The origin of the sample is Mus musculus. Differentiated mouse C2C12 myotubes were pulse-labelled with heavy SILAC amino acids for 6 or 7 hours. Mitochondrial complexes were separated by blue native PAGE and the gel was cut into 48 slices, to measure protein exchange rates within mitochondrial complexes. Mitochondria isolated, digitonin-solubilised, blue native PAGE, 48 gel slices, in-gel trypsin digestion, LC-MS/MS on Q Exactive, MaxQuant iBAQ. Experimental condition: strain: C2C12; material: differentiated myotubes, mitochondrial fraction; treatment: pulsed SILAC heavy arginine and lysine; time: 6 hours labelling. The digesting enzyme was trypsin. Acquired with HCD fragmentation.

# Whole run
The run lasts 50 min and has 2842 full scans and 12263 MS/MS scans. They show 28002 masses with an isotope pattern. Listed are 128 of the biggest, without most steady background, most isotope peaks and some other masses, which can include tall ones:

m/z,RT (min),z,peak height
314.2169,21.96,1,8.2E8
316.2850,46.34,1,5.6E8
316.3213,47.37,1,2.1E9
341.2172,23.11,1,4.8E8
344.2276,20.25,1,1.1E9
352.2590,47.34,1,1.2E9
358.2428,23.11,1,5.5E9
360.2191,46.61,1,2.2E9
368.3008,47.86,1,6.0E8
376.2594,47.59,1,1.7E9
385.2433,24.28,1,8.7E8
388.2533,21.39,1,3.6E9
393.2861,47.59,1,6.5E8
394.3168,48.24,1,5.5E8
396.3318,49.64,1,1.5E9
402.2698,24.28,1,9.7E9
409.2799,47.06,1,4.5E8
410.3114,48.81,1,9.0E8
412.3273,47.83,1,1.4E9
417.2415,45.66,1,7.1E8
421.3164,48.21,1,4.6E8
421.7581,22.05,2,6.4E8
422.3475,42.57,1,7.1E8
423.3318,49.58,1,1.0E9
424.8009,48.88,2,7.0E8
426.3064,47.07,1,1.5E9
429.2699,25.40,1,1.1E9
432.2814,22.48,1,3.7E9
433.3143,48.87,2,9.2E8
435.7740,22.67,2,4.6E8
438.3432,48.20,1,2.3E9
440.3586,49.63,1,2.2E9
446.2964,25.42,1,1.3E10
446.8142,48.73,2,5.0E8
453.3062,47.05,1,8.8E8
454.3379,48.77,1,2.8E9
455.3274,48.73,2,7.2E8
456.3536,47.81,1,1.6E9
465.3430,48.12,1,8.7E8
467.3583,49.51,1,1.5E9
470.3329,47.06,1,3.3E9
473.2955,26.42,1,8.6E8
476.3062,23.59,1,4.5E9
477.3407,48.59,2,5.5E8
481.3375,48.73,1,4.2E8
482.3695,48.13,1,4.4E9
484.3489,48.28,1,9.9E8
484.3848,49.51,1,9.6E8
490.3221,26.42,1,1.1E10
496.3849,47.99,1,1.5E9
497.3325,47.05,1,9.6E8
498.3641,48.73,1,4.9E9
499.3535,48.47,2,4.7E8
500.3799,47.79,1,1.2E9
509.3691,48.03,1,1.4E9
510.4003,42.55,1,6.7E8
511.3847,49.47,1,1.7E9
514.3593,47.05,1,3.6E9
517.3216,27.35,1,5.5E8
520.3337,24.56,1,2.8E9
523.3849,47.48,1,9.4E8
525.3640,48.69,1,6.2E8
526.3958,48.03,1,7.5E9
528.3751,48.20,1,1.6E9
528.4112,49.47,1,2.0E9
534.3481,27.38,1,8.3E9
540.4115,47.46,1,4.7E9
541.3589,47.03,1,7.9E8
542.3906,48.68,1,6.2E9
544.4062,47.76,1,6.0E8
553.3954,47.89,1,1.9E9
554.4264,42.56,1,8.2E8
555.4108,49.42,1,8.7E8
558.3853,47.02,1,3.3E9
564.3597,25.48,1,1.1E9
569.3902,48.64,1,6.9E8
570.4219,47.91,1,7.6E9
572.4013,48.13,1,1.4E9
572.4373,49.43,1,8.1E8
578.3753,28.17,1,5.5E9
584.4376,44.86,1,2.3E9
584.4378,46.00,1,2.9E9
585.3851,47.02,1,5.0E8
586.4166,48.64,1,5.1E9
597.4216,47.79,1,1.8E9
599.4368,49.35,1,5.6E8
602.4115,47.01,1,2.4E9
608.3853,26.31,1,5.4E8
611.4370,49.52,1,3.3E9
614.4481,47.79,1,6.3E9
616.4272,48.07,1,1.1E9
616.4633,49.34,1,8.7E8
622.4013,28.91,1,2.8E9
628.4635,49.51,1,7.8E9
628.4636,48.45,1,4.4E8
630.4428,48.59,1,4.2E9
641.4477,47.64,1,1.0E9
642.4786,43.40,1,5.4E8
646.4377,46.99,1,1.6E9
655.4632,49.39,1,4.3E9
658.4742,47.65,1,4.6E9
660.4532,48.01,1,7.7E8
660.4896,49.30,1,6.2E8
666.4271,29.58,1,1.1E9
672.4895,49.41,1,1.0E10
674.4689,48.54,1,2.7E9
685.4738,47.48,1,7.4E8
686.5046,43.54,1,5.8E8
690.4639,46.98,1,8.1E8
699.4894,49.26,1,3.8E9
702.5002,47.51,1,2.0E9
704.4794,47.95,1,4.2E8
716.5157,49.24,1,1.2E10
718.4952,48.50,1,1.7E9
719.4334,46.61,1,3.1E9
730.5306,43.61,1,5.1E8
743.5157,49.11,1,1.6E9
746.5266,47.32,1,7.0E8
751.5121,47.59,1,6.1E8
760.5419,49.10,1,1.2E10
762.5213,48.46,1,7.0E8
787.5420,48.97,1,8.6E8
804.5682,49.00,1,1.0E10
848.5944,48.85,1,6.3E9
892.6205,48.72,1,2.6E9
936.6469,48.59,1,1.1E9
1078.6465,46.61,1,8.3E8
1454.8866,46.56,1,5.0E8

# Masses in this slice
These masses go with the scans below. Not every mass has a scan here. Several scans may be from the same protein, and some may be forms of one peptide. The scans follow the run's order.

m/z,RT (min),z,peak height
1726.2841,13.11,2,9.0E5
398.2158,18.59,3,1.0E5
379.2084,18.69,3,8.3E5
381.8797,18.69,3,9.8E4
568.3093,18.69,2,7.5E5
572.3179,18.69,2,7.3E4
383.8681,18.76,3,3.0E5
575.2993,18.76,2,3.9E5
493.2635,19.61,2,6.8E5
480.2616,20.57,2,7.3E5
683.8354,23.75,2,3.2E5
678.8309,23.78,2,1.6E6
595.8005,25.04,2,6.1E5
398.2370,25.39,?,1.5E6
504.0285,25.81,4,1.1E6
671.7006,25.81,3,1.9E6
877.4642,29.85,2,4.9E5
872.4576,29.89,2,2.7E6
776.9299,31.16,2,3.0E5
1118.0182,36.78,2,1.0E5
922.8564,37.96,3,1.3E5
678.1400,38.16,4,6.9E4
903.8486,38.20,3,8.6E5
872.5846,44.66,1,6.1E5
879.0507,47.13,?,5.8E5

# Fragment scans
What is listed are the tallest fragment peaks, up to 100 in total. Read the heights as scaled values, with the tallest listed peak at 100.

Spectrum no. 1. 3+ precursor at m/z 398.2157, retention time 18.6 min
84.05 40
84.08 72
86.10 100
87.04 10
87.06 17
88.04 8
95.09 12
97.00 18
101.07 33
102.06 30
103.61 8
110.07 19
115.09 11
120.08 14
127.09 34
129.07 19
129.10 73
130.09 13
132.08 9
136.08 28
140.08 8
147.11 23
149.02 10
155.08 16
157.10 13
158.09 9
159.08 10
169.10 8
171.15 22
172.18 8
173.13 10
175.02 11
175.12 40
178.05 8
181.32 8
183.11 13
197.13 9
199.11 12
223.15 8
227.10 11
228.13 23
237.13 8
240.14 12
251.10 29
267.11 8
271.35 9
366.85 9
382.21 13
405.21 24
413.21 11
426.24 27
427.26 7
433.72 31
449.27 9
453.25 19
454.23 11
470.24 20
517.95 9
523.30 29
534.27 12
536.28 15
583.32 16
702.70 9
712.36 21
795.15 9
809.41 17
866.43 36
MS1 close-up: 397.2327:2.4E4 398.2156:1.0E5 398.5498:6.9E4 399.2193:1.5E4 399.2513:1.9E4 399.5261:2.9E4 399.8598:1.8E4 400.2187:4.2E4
Call: AGVVGPELH[Carbamidomethyl]EK
Certainty: 45%
Not ruled out: AGVVGPELHE[Carbamidomethyl]K (30%)
Ions assigned for the first candidate: 147.11 (y1), 470.24 (y3), 583.32 (y4), 712.36 (y5), 809.41 (y6), 405.21 (y6++), 866.43 (y7), 433.72 (y7++), 129.07 (b2), 228.13 (b3), 129.10 (y1-H2O), 130.09 (y1-NH3), 101.07 (a2), 534.27 (PELH[Carbamidomethyl] internal), 84.05 (imm E-H2O), 84.08 (imm K-NH3), 86.10 (imm L/I), 102.06 (imm E), 110.07 (imm H)

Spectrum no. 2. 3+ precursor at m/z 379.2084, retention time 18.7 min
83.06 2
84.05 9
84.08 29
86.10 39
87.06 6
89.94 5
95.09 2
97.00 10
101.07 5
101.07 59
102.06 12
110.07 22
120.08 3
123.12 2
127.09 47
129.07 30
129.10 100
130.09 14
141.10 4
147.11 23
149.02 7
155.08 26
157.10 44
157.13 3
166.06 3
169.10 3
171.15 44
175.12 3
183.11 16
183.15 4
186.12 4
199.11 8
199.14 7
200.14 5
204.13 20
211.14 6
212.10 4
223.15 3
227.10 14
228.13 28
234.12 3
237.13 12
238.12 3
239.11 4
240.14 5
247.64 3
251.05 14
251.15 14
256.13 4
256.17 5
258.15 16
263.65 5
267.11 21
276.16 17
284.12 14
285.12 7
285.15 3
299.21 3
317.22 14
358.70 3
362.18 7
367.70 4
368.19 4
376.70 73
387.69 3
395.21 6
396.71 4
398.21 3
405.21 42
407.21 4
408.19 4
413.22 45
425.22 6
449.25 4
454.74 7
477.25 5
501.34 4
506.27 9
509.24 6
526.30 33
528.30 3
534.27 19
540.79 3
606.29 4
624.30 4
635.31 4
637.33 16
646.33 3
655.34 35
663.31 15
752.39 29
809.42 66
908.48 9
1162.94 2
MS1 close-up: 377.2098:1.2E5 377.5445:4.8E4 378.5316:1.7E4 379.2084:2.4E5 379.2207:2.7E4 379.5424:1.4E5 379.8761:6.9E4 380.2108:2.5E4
Call: AGVVGPELHEK
Certainty: 99%
Not ruled out: none
Ions assigned: 147.11 (y1), 276.16 (y2), 413.22 (y3), 526.30 (y4), 263.65 (y4++), 655.34 (y5), 752.39 (y6), 376.70 (y6++), 809.42 (y7), 405.21 (y7++), 908.48 (y8), 454.74 (y8++), 129.07 (b2), 228.13 (b3), 129.10 (y1-H2O), 130.09 (y1-NH3), 258.15 (y2-H2O), 395.21 (y3-H2O), 637.33 (y5-H2O), 367.70 (y6-H2O++), 101.07 (a2), 200.14 (a3), 127.09 (GP-CO internal), 155.08 (GP internal), 157.10 (GV internal), 171.15 (VV-CO internal), 199.11 (PE-CO internal), 199.14 (VV internal), 223.15 (LH-CO internal), 227.10 (PE internal), 239.11 (HE-CO internal), 251.15 (LH internal), 256.17 (GVV internal), 267.11 (HE internal), 284.12 (GPE internal), 477.25 (PELH internal), 509.24 (ELHE internal), 606.29 (PELHE internal), 84.05 (imm E-H2O), 84.08 (imm K-NH3), 86.10 (imm L/I), 102.06 (imm E), 110.07 (imm H)

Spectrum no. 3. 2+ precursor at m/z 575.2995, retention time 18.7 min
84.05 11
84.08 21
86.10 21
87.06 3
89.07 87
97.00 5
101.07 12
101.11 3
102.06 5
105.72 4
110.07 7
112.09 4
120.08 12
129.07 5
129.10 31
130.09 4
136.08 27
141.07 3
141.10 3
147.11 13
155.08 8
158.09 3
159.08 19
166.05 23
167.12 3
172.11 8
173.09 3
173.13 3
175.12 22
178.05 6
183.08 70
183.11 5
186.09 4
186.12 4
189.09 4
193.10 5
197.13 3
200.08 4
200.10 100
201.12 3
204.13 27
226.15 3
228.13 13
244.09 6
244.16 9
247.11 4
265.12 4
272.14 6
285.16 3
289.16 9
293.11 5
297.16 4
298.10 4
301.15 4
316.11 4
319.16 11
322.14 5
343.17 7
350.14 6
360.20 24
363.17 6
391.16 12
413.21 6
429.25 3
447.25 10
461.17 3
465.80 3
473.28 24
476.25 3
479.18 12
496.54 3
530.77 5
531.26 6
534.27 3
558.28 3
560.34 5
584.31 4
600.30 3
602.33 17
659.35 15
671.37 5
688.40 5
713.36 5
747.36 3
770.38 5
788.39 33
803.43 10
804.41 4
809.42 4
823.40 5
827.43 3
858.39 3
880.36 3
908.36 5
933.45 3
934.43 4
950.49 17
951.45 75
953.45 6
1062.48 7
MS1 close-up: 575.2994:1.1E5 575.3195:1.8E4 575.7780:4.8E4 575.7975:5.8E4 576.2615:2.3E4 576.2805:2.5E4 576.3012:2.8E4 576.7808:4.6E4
Call: AQFDQLKDGK
Certainty: 99%
Not ruled out: none
Ions assigned: 147.11 (y1), 204.13 (y2), 319.16 (y3), 447.25 (y4), 560.34 (y5), 688.40 (y6), 803.43 (y7), 950.49 (y8), 200.10 (b2), 129.10 (y1-H2O), 130.09 (y1-NH3), 186.12 (y2-H2O), 301.15 (y3-H2O), 429.25 (y4-H2O), 671.37 (y6-NH3), 530.77 (y9-H2O++), 183.08 (b2-NH3), 172.11 (a2), 391.16 (QFD internal), 84.05 (imm Q-NH3), 84.08 (imm K-NH3), 86.10 (imm L/I), 101.07 (imm Q), 101.11 (imm K), 120.08 (imm F)

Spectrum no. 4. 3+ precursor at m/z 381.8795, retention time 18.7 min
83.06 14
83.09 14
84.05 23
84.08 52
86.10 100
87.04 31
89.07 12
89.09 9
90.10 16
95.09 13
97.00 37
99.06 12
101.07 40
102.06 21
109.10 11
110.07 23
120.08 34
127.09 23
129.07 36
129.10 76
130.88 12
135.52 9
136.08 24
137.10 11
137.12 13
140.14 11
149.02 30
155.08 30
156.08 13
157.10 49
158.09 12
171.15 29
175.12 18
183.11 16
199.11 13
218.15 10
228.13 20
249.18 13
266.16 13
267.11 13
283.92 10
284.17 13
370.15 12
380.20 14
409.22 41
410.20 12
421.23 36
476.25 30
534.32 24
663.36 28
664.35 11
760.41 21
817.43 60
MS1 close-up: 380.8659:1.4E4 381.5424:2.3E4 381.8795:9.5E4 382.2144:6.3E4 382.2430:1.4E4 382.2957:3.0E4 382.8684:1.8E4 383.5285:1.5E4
Relative to scan 2, this peptide measures about 8.01 Da heavier. Shared peaks include that scan's b2 and b3. Moved by the same mass: scan 2's y2 to 284.17, y3 to 421.23, y4 to 534.32, y5 to 663.36, y6 to 760.41.
Call: AGVVGPELHEK[Label:13C(6)15N(2)]
Certainty: 99%
Not ruled out: none
Ions assigned: 284.17 (y2), 421.23 (y3), 534.32 (y4), 663.36 (y5), 760.41 (y6), 817.43 (y7), 409.22 (y7++), 129.07 (b2), 228.13 (b3), 137.12 (y1-H2O), 266.16 (y2-H2O), 101.07 (a2), 380.20 (ELH internal), 84.05 (imm E-H2O), 86.10 (imm L/I), 102.06 (imm E), 110.07 (imm H)

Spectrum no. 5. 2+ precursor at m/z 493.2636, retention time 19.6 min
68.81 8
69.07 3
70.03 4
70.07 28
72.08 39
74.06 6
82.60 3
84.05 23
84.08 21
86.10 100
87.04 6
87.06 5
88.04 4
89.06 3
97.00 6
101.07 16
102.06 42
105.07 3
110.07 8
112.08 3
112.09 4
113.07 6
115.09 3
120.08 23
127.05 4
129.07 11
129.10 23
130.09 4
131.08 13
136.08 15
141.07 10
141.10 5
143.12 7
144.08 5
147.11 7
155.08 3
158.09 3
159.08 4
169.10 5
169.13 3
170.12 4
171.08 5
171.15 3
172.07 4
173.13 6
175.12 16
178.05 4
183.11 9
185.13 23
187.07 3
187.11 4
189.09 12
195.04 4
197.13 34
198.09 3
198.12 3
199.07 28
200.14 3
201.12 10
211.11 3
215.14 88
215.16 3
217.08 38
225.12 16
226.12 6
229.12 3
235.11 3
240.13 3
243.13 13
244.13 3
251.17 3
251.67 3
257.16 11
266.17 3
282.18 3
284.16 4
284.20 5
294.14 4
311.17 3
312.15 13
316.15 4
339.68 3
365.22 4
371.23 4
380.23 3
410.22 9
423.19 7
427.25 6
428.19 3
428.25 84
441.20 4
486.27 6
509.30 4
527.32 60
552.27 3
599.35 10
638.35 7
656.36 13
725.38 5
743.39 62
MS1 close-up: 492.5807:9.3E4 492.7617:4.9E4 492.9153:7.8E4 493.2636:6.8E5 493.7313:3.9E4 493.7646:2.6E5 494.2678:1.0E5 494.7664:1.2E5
Call: ELSEVGSVR[Label:13C(6)15N(4)]
Certainty: 99%
Not ruled out: none
Ions assigned: 185.13 (y1), 284.20 (y2), 371.23 (y3), 428.25 (y4), 527.32 (y5), 656.36 (y6), 743.39 (y7), 243.13 (b2), 638.35 (y6-H2O), 725.38 (y7-H2O), 225.12 (b2-H2O), 312.15 (b3-H2O), 441.20 (b4-H2O), 102.06 (a1), 215.14 (a2), 169.10 (SV-H2O internal), 173.13 (LS-CO internal), 183.11 (LS-H2O internal), 187.11 (SV internal), 189.09 (SE-CO internal), 199.07 (SE-H2O internal), 201.12 (LS internal), 211.11 (EV-H2O internal), 217.08 (SE internal), 226.12 (VGS-H2O internal), 229.12 (EV internal), 244.13 (VGS internal), 316.15 (SEV internal), 72.08 (imm V), 84.05 (imm E-H2O), 86.10 (imm L/I)

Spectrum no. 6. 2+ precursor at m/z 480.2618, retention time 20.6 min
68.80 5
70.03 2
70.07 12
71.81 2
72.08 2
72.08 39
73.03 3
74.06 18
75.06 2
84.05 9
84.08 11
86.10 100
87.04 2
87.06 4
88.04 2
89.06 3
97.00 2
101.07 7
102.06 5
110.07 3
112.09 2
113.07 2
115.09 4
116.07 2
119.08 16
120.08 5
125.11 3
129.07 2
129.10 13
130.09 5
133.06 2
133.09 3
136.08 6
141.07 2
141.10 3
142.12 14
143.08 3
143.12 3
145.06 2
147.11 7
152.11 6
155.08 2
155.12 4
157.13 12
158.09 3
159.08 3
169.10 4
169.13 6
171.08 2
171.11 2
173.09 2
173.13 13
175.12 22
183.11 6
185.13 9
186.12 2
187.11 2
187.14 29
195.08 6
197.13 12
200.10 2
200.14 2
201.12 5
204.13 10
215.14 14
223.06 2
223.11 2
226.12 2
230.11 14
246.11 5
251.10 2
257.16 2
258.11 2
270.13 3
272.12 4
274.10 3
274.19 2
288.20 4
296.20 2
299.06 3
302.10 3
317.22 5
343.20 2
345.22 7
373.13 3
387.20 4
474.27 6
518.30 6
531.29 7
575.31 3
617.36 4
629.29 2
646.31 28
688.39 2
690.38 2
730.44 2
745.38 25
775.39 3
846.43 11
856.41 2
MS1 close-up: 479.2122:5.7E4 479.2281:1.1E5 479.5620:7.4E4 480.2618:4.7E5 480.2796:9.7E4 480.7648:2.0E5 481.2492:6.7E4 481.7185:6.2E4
Call: LTVD[Carbamidomethyl]EAVR
Certainty: 50%
Not ruled out: LTVDE[Carbamidomethyl]AVR (25%)
Ions assigned for the first candidate: 175.12 (y1), 274.19 (y2), 345.22 (y3), 474.27 (y4), 646.31 (y5), 745.38 (y6), 846.43 (y7), 215.14 (b2), 158.09 (y1-NH3), 257.16 (y2-NH3), 629.29 (y5-NH3), 197.13 (b2-H2O), 296.20 (b3-H2O), 187.14 (a2), 143.12 (AV-CO internal), 171.11 (AV internal), 173.13 (TV-CO internal), 183.11 (TV-H2O internal), 201.12 (TV internal), 272.12 (VD[Carbamidomethyl] internal), 274.10 (D[Carbamidomethyl]E-CO internal), 302.10 (D[Carbamidomethyl]E internal), 373.13 (D[Carbamidomethyl]EA internal), 72.08 (imm V), 74.06 (imm T), 84.05 (imm E-H2O), 86.10 (imm L/I), 102.06 (imm E), 112.09 (imm R-NH3)

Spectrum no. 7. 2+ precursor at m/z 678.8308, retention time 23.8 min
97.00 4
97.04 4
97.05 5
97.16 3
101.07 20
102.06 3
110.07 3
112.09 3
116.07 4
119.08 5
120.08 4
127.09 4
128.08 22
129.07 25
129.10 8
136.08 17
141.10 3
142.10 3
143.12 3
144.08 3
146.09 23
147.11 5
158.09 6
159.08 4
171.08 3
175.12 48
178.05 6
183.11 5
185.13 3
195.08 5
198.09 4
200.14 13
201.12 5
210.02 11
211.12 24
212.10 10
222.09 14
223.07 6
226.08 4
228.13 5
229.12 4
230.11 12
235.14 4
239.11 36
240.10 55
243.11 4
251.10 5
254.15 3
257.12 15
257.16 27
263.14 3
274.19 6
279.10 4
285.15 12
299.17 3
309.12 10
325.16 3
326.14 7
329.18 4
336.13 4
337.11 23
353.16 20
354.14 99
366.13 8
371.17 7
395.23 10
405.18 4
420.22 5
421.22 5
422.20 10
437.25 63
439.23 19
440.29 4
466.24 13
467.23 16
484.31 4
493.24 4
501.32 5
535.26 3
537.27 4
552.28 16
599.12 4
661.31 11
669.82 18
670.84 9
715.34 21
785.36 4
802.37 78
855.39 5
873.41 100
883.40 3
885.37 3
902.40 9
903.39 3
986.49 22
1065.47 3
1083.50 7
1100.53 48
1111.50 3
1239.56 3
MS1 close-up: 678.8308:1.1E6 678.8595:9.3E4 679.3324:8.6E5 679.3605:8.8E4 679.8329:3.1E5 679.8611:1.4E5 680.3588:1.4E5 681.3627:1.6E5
Call: QQNLASYDYVR
Certainty: 99%
Not ruled out: none
Ions assigned: 175.12 (y1), 274.19 (y2), 437.25 (y3), 552.28 (y4), 715.34 (y5), 802.37 (y6), 873.41 (y7), 986.49 (y8), 1100.53 (y9), 257.12 (b2), 371.17 (b3), 158.09 (y1-NH3), 257.16 (y2-NH3), 420.22 (y3-NH3), 855.39 (y7-H2O), 1083.50 (y9-NH3), 239.11 (b2-H2O), 240.10 (b2-NH3), 353.16 (b3-H2O), 354.14 (b3-NH3), 466.24 (b4-H2O), 467.23 (b4-NH3), 537.27 (b5-H2O), 902.40 (b8-H2O), 1065.47 (b9-H2O), 101.07 (a1), 669.82 (parent-H2O++), 159.08 (AS internal), 185.13 (LA internal), 200.14 (NL-CO internal), 228.13 (NL internal), 235.14 (YV-CO internal), 243.11 (QN internal), 251.10 (SY internal), 263.14 (YV internal), 279.10 (YD internal), 299.17 (NLA internal), 366.13 (SYD internal), 112.09 (imm R-NH3), 136.08 (imm Y)

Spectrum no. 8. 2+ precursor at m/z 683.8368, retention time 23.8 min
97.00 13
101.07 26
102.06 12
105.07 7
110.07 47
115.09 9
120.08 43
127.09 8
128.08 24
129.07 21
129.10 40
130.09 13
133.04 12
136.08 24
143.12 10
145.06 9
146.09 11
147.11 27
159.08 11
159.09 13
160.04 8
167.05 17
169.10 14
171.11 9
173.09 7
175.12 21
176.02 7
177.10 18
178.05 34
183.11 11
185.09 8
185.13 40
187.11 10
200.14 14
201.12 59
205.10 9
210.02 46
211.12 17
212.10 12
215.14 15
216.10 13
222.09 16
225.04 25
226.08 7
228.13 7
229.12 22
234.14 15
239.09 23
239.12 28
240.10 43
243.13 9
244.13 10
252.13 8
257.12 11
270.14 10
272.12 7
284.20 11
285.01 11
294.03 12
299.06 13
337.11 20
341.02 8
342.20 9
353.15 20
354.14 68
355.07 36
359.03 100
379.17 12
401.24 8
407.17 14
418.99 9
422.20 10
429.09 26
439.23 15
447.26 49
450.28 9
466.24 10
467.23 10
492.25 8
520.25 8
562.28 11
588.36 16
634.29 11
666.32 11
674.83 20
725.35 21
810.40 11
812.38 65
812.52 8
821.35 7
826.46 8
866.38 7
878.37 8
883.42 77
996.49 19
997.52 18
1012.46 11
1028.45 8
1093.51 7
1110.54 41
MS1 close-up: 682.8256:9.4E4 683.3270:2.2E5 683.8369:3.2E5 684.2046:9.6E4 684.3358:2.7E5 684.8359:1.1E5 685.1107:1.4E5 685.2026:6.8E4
Against scan 7, the neutral mass is about 10.01 Da heavier. Recurring here: that scan's b2. Shifted by that mass: scan 7's y1 to 185.13, y2 to 284.20, y3 to 447.26, y4 to 562.28, y5 to 725.35.
Call: QQNLASYDYVR[Label:13C(6)15N(4)]
Certainty: 99%
Not ruled out: none
Ions assigned: 185.13 (y1), 284.20 (y2), 447.26 (y3), 562.28 (y4), 725.35 (y5), 812.38 (y6), 883.42 (y7), 996.49 (y8), 1110.54 (y9), 257.12 (b2), 1093.51 (y9-NH3), 239.12 (b2-H2O), 240.10 (b2-NH3), 353.15 (b3-H2O), 354.14 (b3-NH3), 466.24 (b4-H2O), 467.23 (b4-NH3), 101.07 (a1), 674.83 (parent-H2O++), 136.08 (imm Y)

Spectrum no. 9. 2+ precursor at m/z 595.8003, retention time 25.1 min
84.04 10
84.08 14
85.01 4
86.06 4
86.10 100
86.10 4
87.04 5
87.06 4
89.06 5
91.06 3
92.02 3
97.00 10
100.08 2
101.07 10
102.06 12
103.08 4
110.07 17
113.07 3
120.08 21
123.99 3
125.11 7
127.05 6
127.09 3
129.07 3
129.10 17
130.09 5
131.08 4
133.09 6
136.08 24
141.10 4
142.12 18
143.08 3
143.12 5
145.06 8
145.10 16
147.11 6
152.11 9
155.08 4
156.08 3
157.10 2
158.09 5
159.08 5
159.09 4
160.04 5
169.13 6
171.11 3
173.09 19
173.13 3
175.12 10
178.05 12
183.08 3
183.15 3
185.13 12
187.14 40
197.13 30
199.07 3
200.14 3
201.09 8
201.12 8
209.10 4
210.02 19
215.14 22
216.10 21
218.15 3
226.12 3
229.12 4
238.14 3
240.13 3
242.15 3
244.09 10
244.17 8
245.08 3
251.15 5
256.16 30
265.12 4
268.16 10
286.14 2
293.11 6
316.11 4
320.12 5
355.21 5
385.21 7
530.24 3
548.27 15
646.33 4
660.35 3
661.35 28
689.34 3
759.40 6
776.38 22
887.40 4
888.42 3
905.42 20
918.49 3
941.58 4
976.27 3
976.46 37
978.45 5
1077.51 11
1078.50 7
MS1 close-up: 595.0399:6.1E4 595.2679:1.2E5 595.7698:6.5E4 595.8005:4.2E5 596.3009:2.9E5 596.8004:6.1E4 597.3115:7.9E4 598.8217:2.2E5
Call: LTAEDLYEAR[Label:13C(6)15N(4)]
Certainty: 99%
Not ruled out: none
Ions assigned: 185.13 (y1), 256.16 (y2), 385.21 (y3), 548.27 (y4), 661.35 (y5), 776.38 (y6), 905.42 (y7), 976.46 (y8), 1077.51 (y9), 215.14 (b2), 530.24 (b5), 887.40 (y7-H2O), 197.13 (b2-H2O), 268.16 (b3-H2O), 187.14 (a2), 145.10 (TA-CO internal), 155.08 (TA-H2O internal), 173.09 (TA internal), 183.08 (AE-H2O internal), 201.09 (AE internal), 201.12 (DL-CO internal), 229.12 (DL internal), 245.08 (ED internal), 265.12 (YE-CO internal), 293.11 (YE internal), 316.11 (AED internal), 84.04 (imm E-H2O), 86.10 (imm L/I), 102.06 (imm E), 136.08 (imm Y)

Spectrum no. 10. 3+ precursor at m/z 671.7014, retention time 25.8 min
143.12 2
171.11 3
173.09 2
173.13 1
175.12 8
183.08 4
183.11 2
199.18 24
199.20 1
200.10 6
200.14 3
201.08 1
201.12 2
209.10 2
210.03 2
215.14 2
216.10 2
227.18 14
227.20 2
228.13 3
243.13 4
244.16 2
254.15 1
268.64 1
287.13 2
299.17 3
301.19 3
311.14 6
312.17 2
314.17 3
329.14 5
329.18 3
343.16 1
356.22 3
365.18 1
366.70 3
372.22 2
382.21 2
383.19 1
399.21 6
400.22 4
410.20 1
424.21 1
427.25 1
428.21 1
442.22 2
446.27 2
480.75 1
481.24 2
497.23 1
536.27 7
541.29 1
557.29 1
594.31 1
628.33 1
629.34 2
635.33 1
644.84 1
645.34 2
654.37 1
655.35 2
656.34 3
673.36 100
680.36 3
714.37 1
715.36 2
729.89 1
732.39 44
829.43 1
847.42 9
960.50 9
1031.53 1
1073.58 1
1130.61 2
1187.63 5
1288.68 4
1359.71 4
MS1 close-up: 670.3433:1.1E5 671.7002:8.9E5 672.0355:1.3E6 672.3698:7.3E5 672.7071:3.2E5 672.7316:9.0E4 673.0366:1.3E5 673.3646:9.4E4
Call: LLEAQVATGGIIDPVHSHR
Certainty: 99%
Not ruled out: none
Ions assigned: 175.12 (y1), 312.17 (y2), 399.21 (y3), 536.27 (y4), 268.64 (y4++), 635.33 (y5), 732.39 (y6), 366.70 (y6++), 847.42 (y7), 424.21 (y7++), 960.50 (y8), 480.75 (y8++), 1073.58 (y9), 1130.61 (y10), 1187.63 (y11), 594.31 (y11++), 1288.68 (y12), 644.84 (y12++), 1359.71 (y13), 680.36 (y13++), 729.89 (y14++), 829.43 (y16++), 227.18 (b2), 356.22 (b3), 427.25 (b4), 714.37 (y6-H2O), 715.36 (y6-NH3), 557.29 (y10-NH3++), 199.18 (a2), 171.11 (VA internal), 173.09 (AT internal), 200.10 (AQ internal), 200.14 (QV-CO internal), 215.14 (LE-CO internal), 216.10 (TGG internal), 228.13 (QV internal), 243.13 (LE internal), 287.13 (ATGG internal), 299.17 (AQV internal), 314.17 (LEA internal), 329.18 (VATG internal), 400.22 (QVAT internal), 428.21 (EAQV internal), 645.34 (y12++ M+1)

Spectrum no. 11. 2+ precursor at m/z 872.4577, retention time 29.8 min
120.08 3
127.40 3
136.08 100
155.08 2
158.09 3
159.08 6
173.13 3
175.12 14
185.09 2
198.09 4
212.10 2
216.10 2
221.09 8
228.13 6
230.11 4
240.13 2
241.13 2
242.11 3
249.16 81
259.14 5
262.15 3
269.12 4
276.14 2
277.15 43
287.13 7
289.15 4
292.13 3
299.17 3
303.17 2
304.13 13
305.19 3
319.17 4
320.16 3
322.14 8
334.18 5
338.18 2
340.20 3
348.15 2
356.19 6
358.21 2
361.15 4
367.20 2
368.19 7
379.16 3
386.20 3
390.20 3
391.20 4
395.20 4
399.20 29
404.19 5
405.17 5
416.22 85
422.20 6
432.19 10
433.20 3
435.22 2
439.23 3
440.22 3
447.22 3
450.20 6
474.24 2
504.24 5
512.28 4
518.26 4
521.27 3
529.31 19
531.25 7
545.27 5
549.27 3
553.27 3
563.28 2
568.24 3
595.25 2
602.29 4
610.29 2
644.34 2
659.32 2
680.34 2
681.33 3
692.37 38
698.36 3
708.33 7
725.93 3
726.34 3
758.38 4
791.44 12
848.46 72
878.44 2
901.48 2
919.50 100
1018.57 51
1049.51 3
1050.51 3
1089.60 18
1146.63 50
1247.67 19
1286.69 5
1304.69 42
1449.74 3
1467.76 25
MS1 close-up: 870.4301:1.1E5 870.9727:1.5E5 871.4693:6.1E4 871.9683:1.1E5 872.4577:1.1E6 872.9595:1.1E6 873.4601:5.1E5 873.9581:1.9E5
Call: YLYGTGAVAGVYLPGSR
Certainty: 99%
Not ruled out: none
Ions assigned: 175.12 (y1), 262.15 (y2), 319.17 (y3), 416.22 (y4), 529.31 (y5), 692.37 (y6), 791.44 (y7), 848.46 (y8), 919.50 (y9), 1018.57 (y10), 1089.60 (y11), 1146.63 (y12), 1247.67 (y13), 1304.69 (y14), 1467.76 (y15), 277.15 (b2), 440.22 (b3), 726.34 (b7), 158.09 (y1-NH3), 399.20 (y4-NH3), 512.28 (y5-NH3), 901.48 (y9-H2O), 1286.69 (y14-H2O), 644.34 (y14-NH3++), 1449.74 (y15-H2O), 422.20 (b3-H2O), 708.33 (b7-H2O), 878.44 (b9-H2O), 249.16 (a2), 155.08 (PG internal), 159.08 (GT internal), 198.09 (GTG-H2O internal), 212.10 (TGA-H2O internal), 216.10 (GTG internal), 221.09 (YG internal), 228.13 (GAV internal), 230.11 (TGA internal), 242.11 (PGS internal), 287.13 (GTGA internal), 299.17 (GAVA internal), 304.13 (YGT-H2O internal), 320.16 (GVY internal), 322.14 (YGT internal), 334.18 (LYG internal), 379.16 (YGTG internal), 391.20 (AGVY internal), 435.22 (LYGT internal), 136.08 (imm Y)

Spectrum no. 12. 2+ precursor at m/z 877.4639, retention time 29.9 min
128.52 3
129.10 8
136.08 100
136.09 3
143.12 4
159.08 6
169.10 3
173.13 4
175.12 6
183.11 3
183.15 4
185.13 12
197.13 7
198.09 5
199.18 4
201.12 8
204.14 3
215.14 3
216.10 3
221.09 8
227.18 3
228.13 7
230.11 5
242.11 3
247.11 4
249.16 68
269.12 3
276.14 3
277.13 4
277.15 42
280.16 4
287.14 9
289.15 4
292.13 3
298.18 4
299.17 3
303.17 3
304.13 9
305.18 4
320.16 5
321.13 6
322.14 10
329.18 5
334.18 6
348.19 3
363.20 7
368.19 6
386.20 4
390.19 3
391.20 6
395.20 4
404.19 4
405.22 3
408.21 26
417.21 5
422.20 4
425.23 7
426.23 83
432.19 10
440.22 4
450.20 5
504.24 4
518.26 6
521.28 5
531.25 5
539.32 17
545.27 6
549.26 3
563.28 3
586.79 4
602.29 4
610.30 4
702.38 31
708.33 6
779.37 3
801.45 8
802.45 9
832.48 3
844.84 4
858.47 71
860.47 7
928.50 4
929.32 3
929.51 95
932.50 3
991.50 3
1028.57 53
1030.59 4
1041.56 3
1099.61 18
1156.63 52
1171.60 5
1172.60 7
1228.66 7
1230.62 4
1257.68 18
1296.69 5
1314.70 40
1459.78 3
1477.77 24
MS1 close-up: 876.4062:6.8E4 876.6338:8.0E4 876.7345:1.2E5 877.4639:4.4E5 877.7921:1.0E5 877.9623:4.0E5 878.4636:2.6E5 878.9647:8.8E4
Compared with scan 11, the neutral mass is about 10.01 Da heavier. Shared peaks include scan 11's b2 and b3. Moved by the same mass: that scan's y1 to 185.13, y3 to 329.18, y4 to 426.23, y5 to 539.32, y6 to 702.38.
Call: YLYGTGAVAGVYLPGSR[Label:13C(6)15N(4)]
Certainty: 99%
Not ruled out: none
Ions assigned: 185.13 (y1), 329.18 (y3), 426.23 (y4), 539.32 (y5), 702.38 (y6), 801.45 (y7), 858.47 (y8), 929.51 (y9), 1028.57 (y10), 1099.61 (y11), 1156.63 (y12), 1257.68 (y13), 1314.70 (y14), 1477.77 (y15), 277.15 (b2), 440.22 (b3), 1296.69 (y14-H2O), 422.20 (b3-H2O), 708.33 (b7-H2O), 249.16 (a2), 159.08 (GT internal), 198.09 (GTG-H2O internal), 216.10 (GTG internal), 221.09 (YG internal), 228.13 (GAV internal), 230.11 (TGA internal), 242.11 (PGS internal), 287.14 (GTGA internal), 299.17 (GAVA internal), 304.13 (YGT-H2O internal), 320.16 (GVY internal), 322.14 (YGT internal), 334.18 (LYG internal), 391.20 (AGVY internal), 136.08 (imm Y)

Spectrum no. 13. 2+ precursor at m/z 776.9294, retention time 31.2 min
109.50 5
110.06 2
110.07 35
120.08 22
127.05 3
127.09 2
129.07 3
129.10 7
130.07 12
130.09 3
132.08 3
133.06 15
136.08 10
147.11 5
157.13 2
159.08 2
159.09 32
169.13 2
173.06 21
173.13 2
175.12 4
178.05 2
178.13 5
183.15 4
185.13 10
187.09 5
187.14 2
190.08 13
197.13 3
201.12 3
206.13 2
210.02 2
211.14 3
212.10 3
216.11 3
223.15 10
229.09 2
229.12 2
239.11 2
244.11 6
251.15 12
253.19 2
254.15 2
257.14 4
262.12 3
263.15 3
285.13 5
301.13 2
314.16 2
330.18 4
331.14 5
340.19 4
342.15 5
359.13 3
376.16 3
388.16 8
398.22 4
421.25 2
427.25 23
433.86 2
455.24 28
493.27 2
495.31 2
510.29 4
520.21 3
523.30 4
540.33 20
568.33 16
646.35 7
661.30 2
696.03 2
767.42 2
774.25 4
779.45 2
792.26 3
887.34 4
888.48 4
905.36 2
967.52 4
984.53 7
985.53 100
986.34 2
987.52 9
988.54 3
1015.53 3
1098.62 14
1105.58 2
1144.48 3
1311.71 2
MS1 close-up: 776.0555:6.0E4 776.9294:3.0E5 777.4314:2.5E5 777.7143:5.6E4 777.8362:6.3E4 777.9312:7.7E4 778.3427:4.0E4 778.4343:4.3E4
Call: LGFHLPLEVAYQR[Label:13C(6)15N(4)]
Certainty: 55%
Not ruled out: none
Ions assigned: 185.13 (y1), 646.35 (y5), 888.48 (y7), 985.53 (y8), 493.27 (y8++), 1098.62 (y9), 455.24 (b4), 568.33 (b5), 967.52 (y8-H2O), 427.25 (a4), 540.33 (a5), 340.19 (PLE internal), 342.15 (GFH internal), 398.22 (FHL internal), 510.29 (PLEVA internal), 110.07 (imm H), 120.08 (imm F), 136.08 (imm Y)

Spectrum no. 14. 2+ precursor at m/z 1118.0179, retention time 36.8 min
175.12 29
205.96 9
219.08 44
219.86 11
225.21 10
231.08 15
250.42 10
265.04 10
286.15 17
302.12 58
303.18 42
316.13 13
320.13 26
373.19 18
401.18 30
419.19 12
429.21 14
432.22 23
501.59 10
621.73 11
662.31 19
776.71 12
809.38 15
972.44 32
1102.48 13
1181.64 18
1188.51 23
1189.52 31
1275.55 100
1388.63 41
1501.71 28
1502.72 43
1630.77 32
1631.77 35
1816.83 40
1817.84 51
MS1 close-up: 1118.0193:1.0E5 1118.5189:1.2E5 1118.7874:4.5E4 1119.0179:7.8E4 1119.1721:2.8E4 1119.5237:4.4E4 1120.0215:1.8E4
Call: AM[Oxidation]TVWELISSEYFTEEQR
Certainty: 99%
Not ruled out: none
Ions assigned: 175.12 (y1), 303.18 (y2), 432.22 (y3), 662.31 (y5), 809.38 (y6), 972.44 (y7), 1188.51 (y9), 1275.55 (y10), 1388.63 (y11), 1501.71 (y12), 1630.77 (y13), 1816.83 (y14), 219.08 (b2), 320.13 (b3), 419.19 (b4), 286.15 (y2-NH3), 302.12 (b3-H2O), 401.18 (b4-H2O), 316.13 (WE internal), 429.21 (WEL internal), 1189.52 (y9 M+1), 1502.72 (y12 M+1), 1631.77 (y13 M+1), 1817.84 (y14 M+1)

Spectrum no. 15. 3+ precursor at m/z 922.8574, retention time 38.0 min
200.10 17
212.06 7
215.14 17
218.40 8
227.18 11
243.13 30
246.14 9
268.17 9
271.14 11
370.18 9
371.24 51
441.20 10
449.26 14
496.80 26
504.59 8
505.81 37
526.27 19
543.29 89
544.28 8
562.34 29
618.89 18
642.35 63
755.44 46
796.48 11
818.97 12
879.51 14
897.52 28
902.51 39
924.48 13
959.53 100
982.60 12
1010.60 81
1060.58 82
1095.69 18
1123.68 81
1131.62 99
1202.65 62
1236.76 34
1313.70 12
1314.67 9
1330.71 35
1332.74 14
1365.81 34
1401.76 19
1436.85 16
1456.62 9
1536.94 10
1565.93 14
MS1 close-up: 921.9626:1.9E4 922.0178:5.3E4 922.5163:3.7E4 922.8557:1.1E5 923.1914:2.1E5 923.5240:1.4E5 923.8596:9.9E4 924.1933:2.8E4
Call: GLLRPSTATLLLEAQAATGFLVD[Carbamidomethyl]PVR
Certainty: 90%
Not ruled out: none
Ions assigned: 371.24 (y3), 543.29 (y4), 642.35 (y5), 755.44 (y6), 902.51 (y7), 959.53 (y8), 1060.58 (y9), 1131.62 (y10), 1202.65 (y11), 1330.71 (y12), 1401.76 (y13), 796.48 (b8), 897.52 (b9), 449.26 (b9++), 1010.60 (b10), 505.81 (b10++), 1123.68 (b11), 562.34 (b11++), 1236.76 (b12), 618.89 (b12++), 1365.81 (b13), 1436.85 (b14), 526.27 (y4-NH3), 1313.70 (y12-NH3), 879.51 (b9-H2O), 496.80 (b10-H2O++), 1095.69 (a11), 200.10 (AQ internal), 215.14 (TL internal), 227.18 (LL internal), 243.13 (LE internal), 271.14 (AQA internal)

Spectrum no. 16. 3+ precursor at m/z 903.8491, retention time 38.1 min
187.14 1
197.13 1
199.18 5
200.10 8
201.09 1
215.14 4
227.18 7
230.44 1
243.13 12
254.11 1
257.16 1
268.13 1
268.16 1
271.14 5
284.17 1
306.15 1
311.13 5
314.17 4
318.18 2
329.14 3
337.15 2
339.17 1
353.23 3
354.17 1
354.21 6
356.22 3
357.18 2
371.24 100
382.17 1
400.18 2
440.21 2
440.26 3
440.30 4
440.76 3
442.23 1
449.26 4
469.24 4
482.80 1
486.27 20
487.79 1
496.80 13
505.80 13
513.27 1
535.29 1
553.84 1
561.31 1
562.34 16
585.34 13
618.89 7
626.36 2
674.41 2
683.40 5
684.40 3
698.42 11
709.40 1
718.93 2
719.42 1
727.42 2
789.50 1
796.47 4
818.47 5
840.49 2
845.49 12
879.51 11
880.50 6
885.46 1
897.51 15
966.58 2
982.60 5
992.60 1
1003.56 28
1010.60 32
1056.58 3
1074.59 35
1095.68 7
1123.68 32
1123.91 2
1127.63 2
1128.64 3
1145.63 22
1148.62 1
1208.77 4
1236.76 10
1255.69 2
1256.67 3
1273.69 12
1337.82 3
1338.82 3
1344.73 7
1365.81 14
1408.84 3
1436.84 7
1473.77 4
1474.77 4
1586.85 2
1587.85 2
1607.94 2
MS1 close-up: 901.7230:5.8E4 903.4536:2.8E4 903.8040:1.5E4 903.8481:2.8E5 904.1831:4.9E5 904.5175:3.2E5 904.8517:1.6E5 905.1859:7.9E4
Compared with scan 15, the neutral mass is about 57.02 Da lighter. The peaks in common include scan 15's b10++, b11, b11++, b12, b12++, b13, b14 and y3. Shifted by that mass: scan 15's y4 to 486.27, y5 to 585.34, y6 to 698.42, y7 to 845.49, y9 to 1003.56.
Call: GLLRPSTATLLLEAQAATGFLVDPVR
Certainty: 99%
Not ruled out: none
Ions assigned: 371.24 (y3), 486.27 (y4), 585.34 (y5), 698.42 (y6), 845.49 (y7), 1003.56 (y9), 1074.59 (y10), 1145.63 (y11), 1273.69 (y12), 1344.73 (y13), 1473.77 (y14), 1586.85 (y15), 440.30 (b4), 796.47 (b8), 897.51 (b9), 449.26 (b9++), 1010.60 (b10), 505.80 (b10++), 1123.68 (b11), 562.34 (b11++), 1236.76 (b12), 618.89 (b12++), 1365.81 (b13), 683.40 (b13++), 1436.84 (b14), 718.93 (b14++), 818.47 (b16++), 257.16 (y2-NH3), 353.23 (y3-H2O), 354.21 (y3-NH3), 469.24 (y4-NH3), 1056.58 (y10-H2O), 1127.63 (y11-H2O), 1256.67 (y12-NH3), 879.51 (b9-H2O), 440.26 (b9-H2O++), 496.80 (b10-H2O++), 982.60 (a10), 1095.68 (a11), 1208.77 (a12), 1337.82 (a13), 187.14 (TL-CO internal), 197.13 (PV internal), 199.18 (LL-CO internal), 200.10 (AQ internal), 201.09 (EA internal), 215.14 (TL internal), 227.18 (LL internal), 243.13 (LE internal), 271.14 (AQA internal), 306.15 (TGF internal), 311.13 (EAQ-H2O internal), 314.17 (LEA internal), 318.18 (GFL internal), 329.14 (EAQ internal), 356.22 (LLE internal), 357.18 (PSTA internal), 400.18 (EAQA internal), 442.23 (LEAQ internal), 440.76 (b9-H2O++ M+1), 1128.64 (y11-H2O M+1), 1338.82 (a13 M+1), 1474.77 (y14 M+1), 1587.85 (y15 M+1)

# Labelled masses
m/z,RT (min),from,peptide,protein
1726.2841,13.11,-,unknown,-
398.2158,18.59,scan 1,AGVVGPELH[Carbamidomethyl]EK (only a guess),"Plec, if the peptide is right"
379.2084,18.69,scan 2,AGVVGPELHEK,Plec
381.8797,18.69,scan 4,AGVVGPELHEK[Label:13C(6)15N(2)],Plec
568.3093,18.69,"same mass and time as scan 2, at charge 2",AGVVGPELHEK,Plec
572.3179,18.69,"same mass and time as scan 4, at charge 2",AGVVGPELHEK[Label:13C(6)15N(2)],Plec
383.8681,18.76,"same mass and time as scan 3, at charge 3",AQFDQLKDGK,Plec
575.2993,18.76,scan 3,AQFDQLKDGK,Plec
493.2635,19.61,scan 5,ELSEVGSVR[Label:13C(6)15N(4)],Plec
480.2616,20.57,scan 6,LTVD[Carbamidomethyl]EAVR (uncertain),"Plec, if the peptide is right"
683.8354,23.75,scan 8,QQNLASYDYVR[Label:13C(6)15N(4)],Plec
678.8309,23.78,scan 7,QQNLASYDYVR,Plec
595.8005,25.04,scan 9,LTAEDLYEAR[Label:13C(6)15N(4)],Plec
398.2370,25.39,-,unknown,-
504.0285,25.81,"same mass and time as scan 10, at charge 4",LLEAQVATGGIIDPVHSHR,Plec
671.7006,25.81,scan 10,LLEAQVATGGIIDPVHSHR,Plec
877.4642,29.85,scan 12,YLYGTGAVAGVYLPGSR[Label:13C(6)15N(4)],Plec
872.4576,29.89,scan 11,YLYGTGAVAGVYLPGSR,Plec
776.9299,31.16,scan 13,LGFHLPLEVAYQR[Label:13C(6)15N(4)] (uncertain),"Plec, if the peptide is right"
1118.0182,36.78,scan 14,AM[Oxidation]TVWELISSEYFTEEQR,Plec
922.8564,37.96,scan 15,GLLRPSTATLLLEAQAATGFLVD[Carbamidomethyl]PVR,Plec
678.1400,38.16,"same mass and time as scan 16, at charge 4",GLLRPSTATLLLEAQAATGFLVDPVR,Plec
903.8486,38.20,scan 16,GLLRPSTATLLLEAQAATGFLVDPVR,Plec
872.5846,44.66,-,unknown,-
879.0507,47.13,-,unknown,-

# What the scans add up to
- Scans 2, 3, 4, 5, 7, 8, 9, 10, 11, 12, 14, 15 and 16: 9 peptides of Plectin (Plec, Q9QXS1). These scans cover residues 3394-3411, 3470-3479, 3484-3492, 3522-3547, 3559-3569, 3608-3626, 3778-3788, 3791-3800 and 3829-3845 of its 4691 residues. Scans 1, 6 and 13 may belong here too.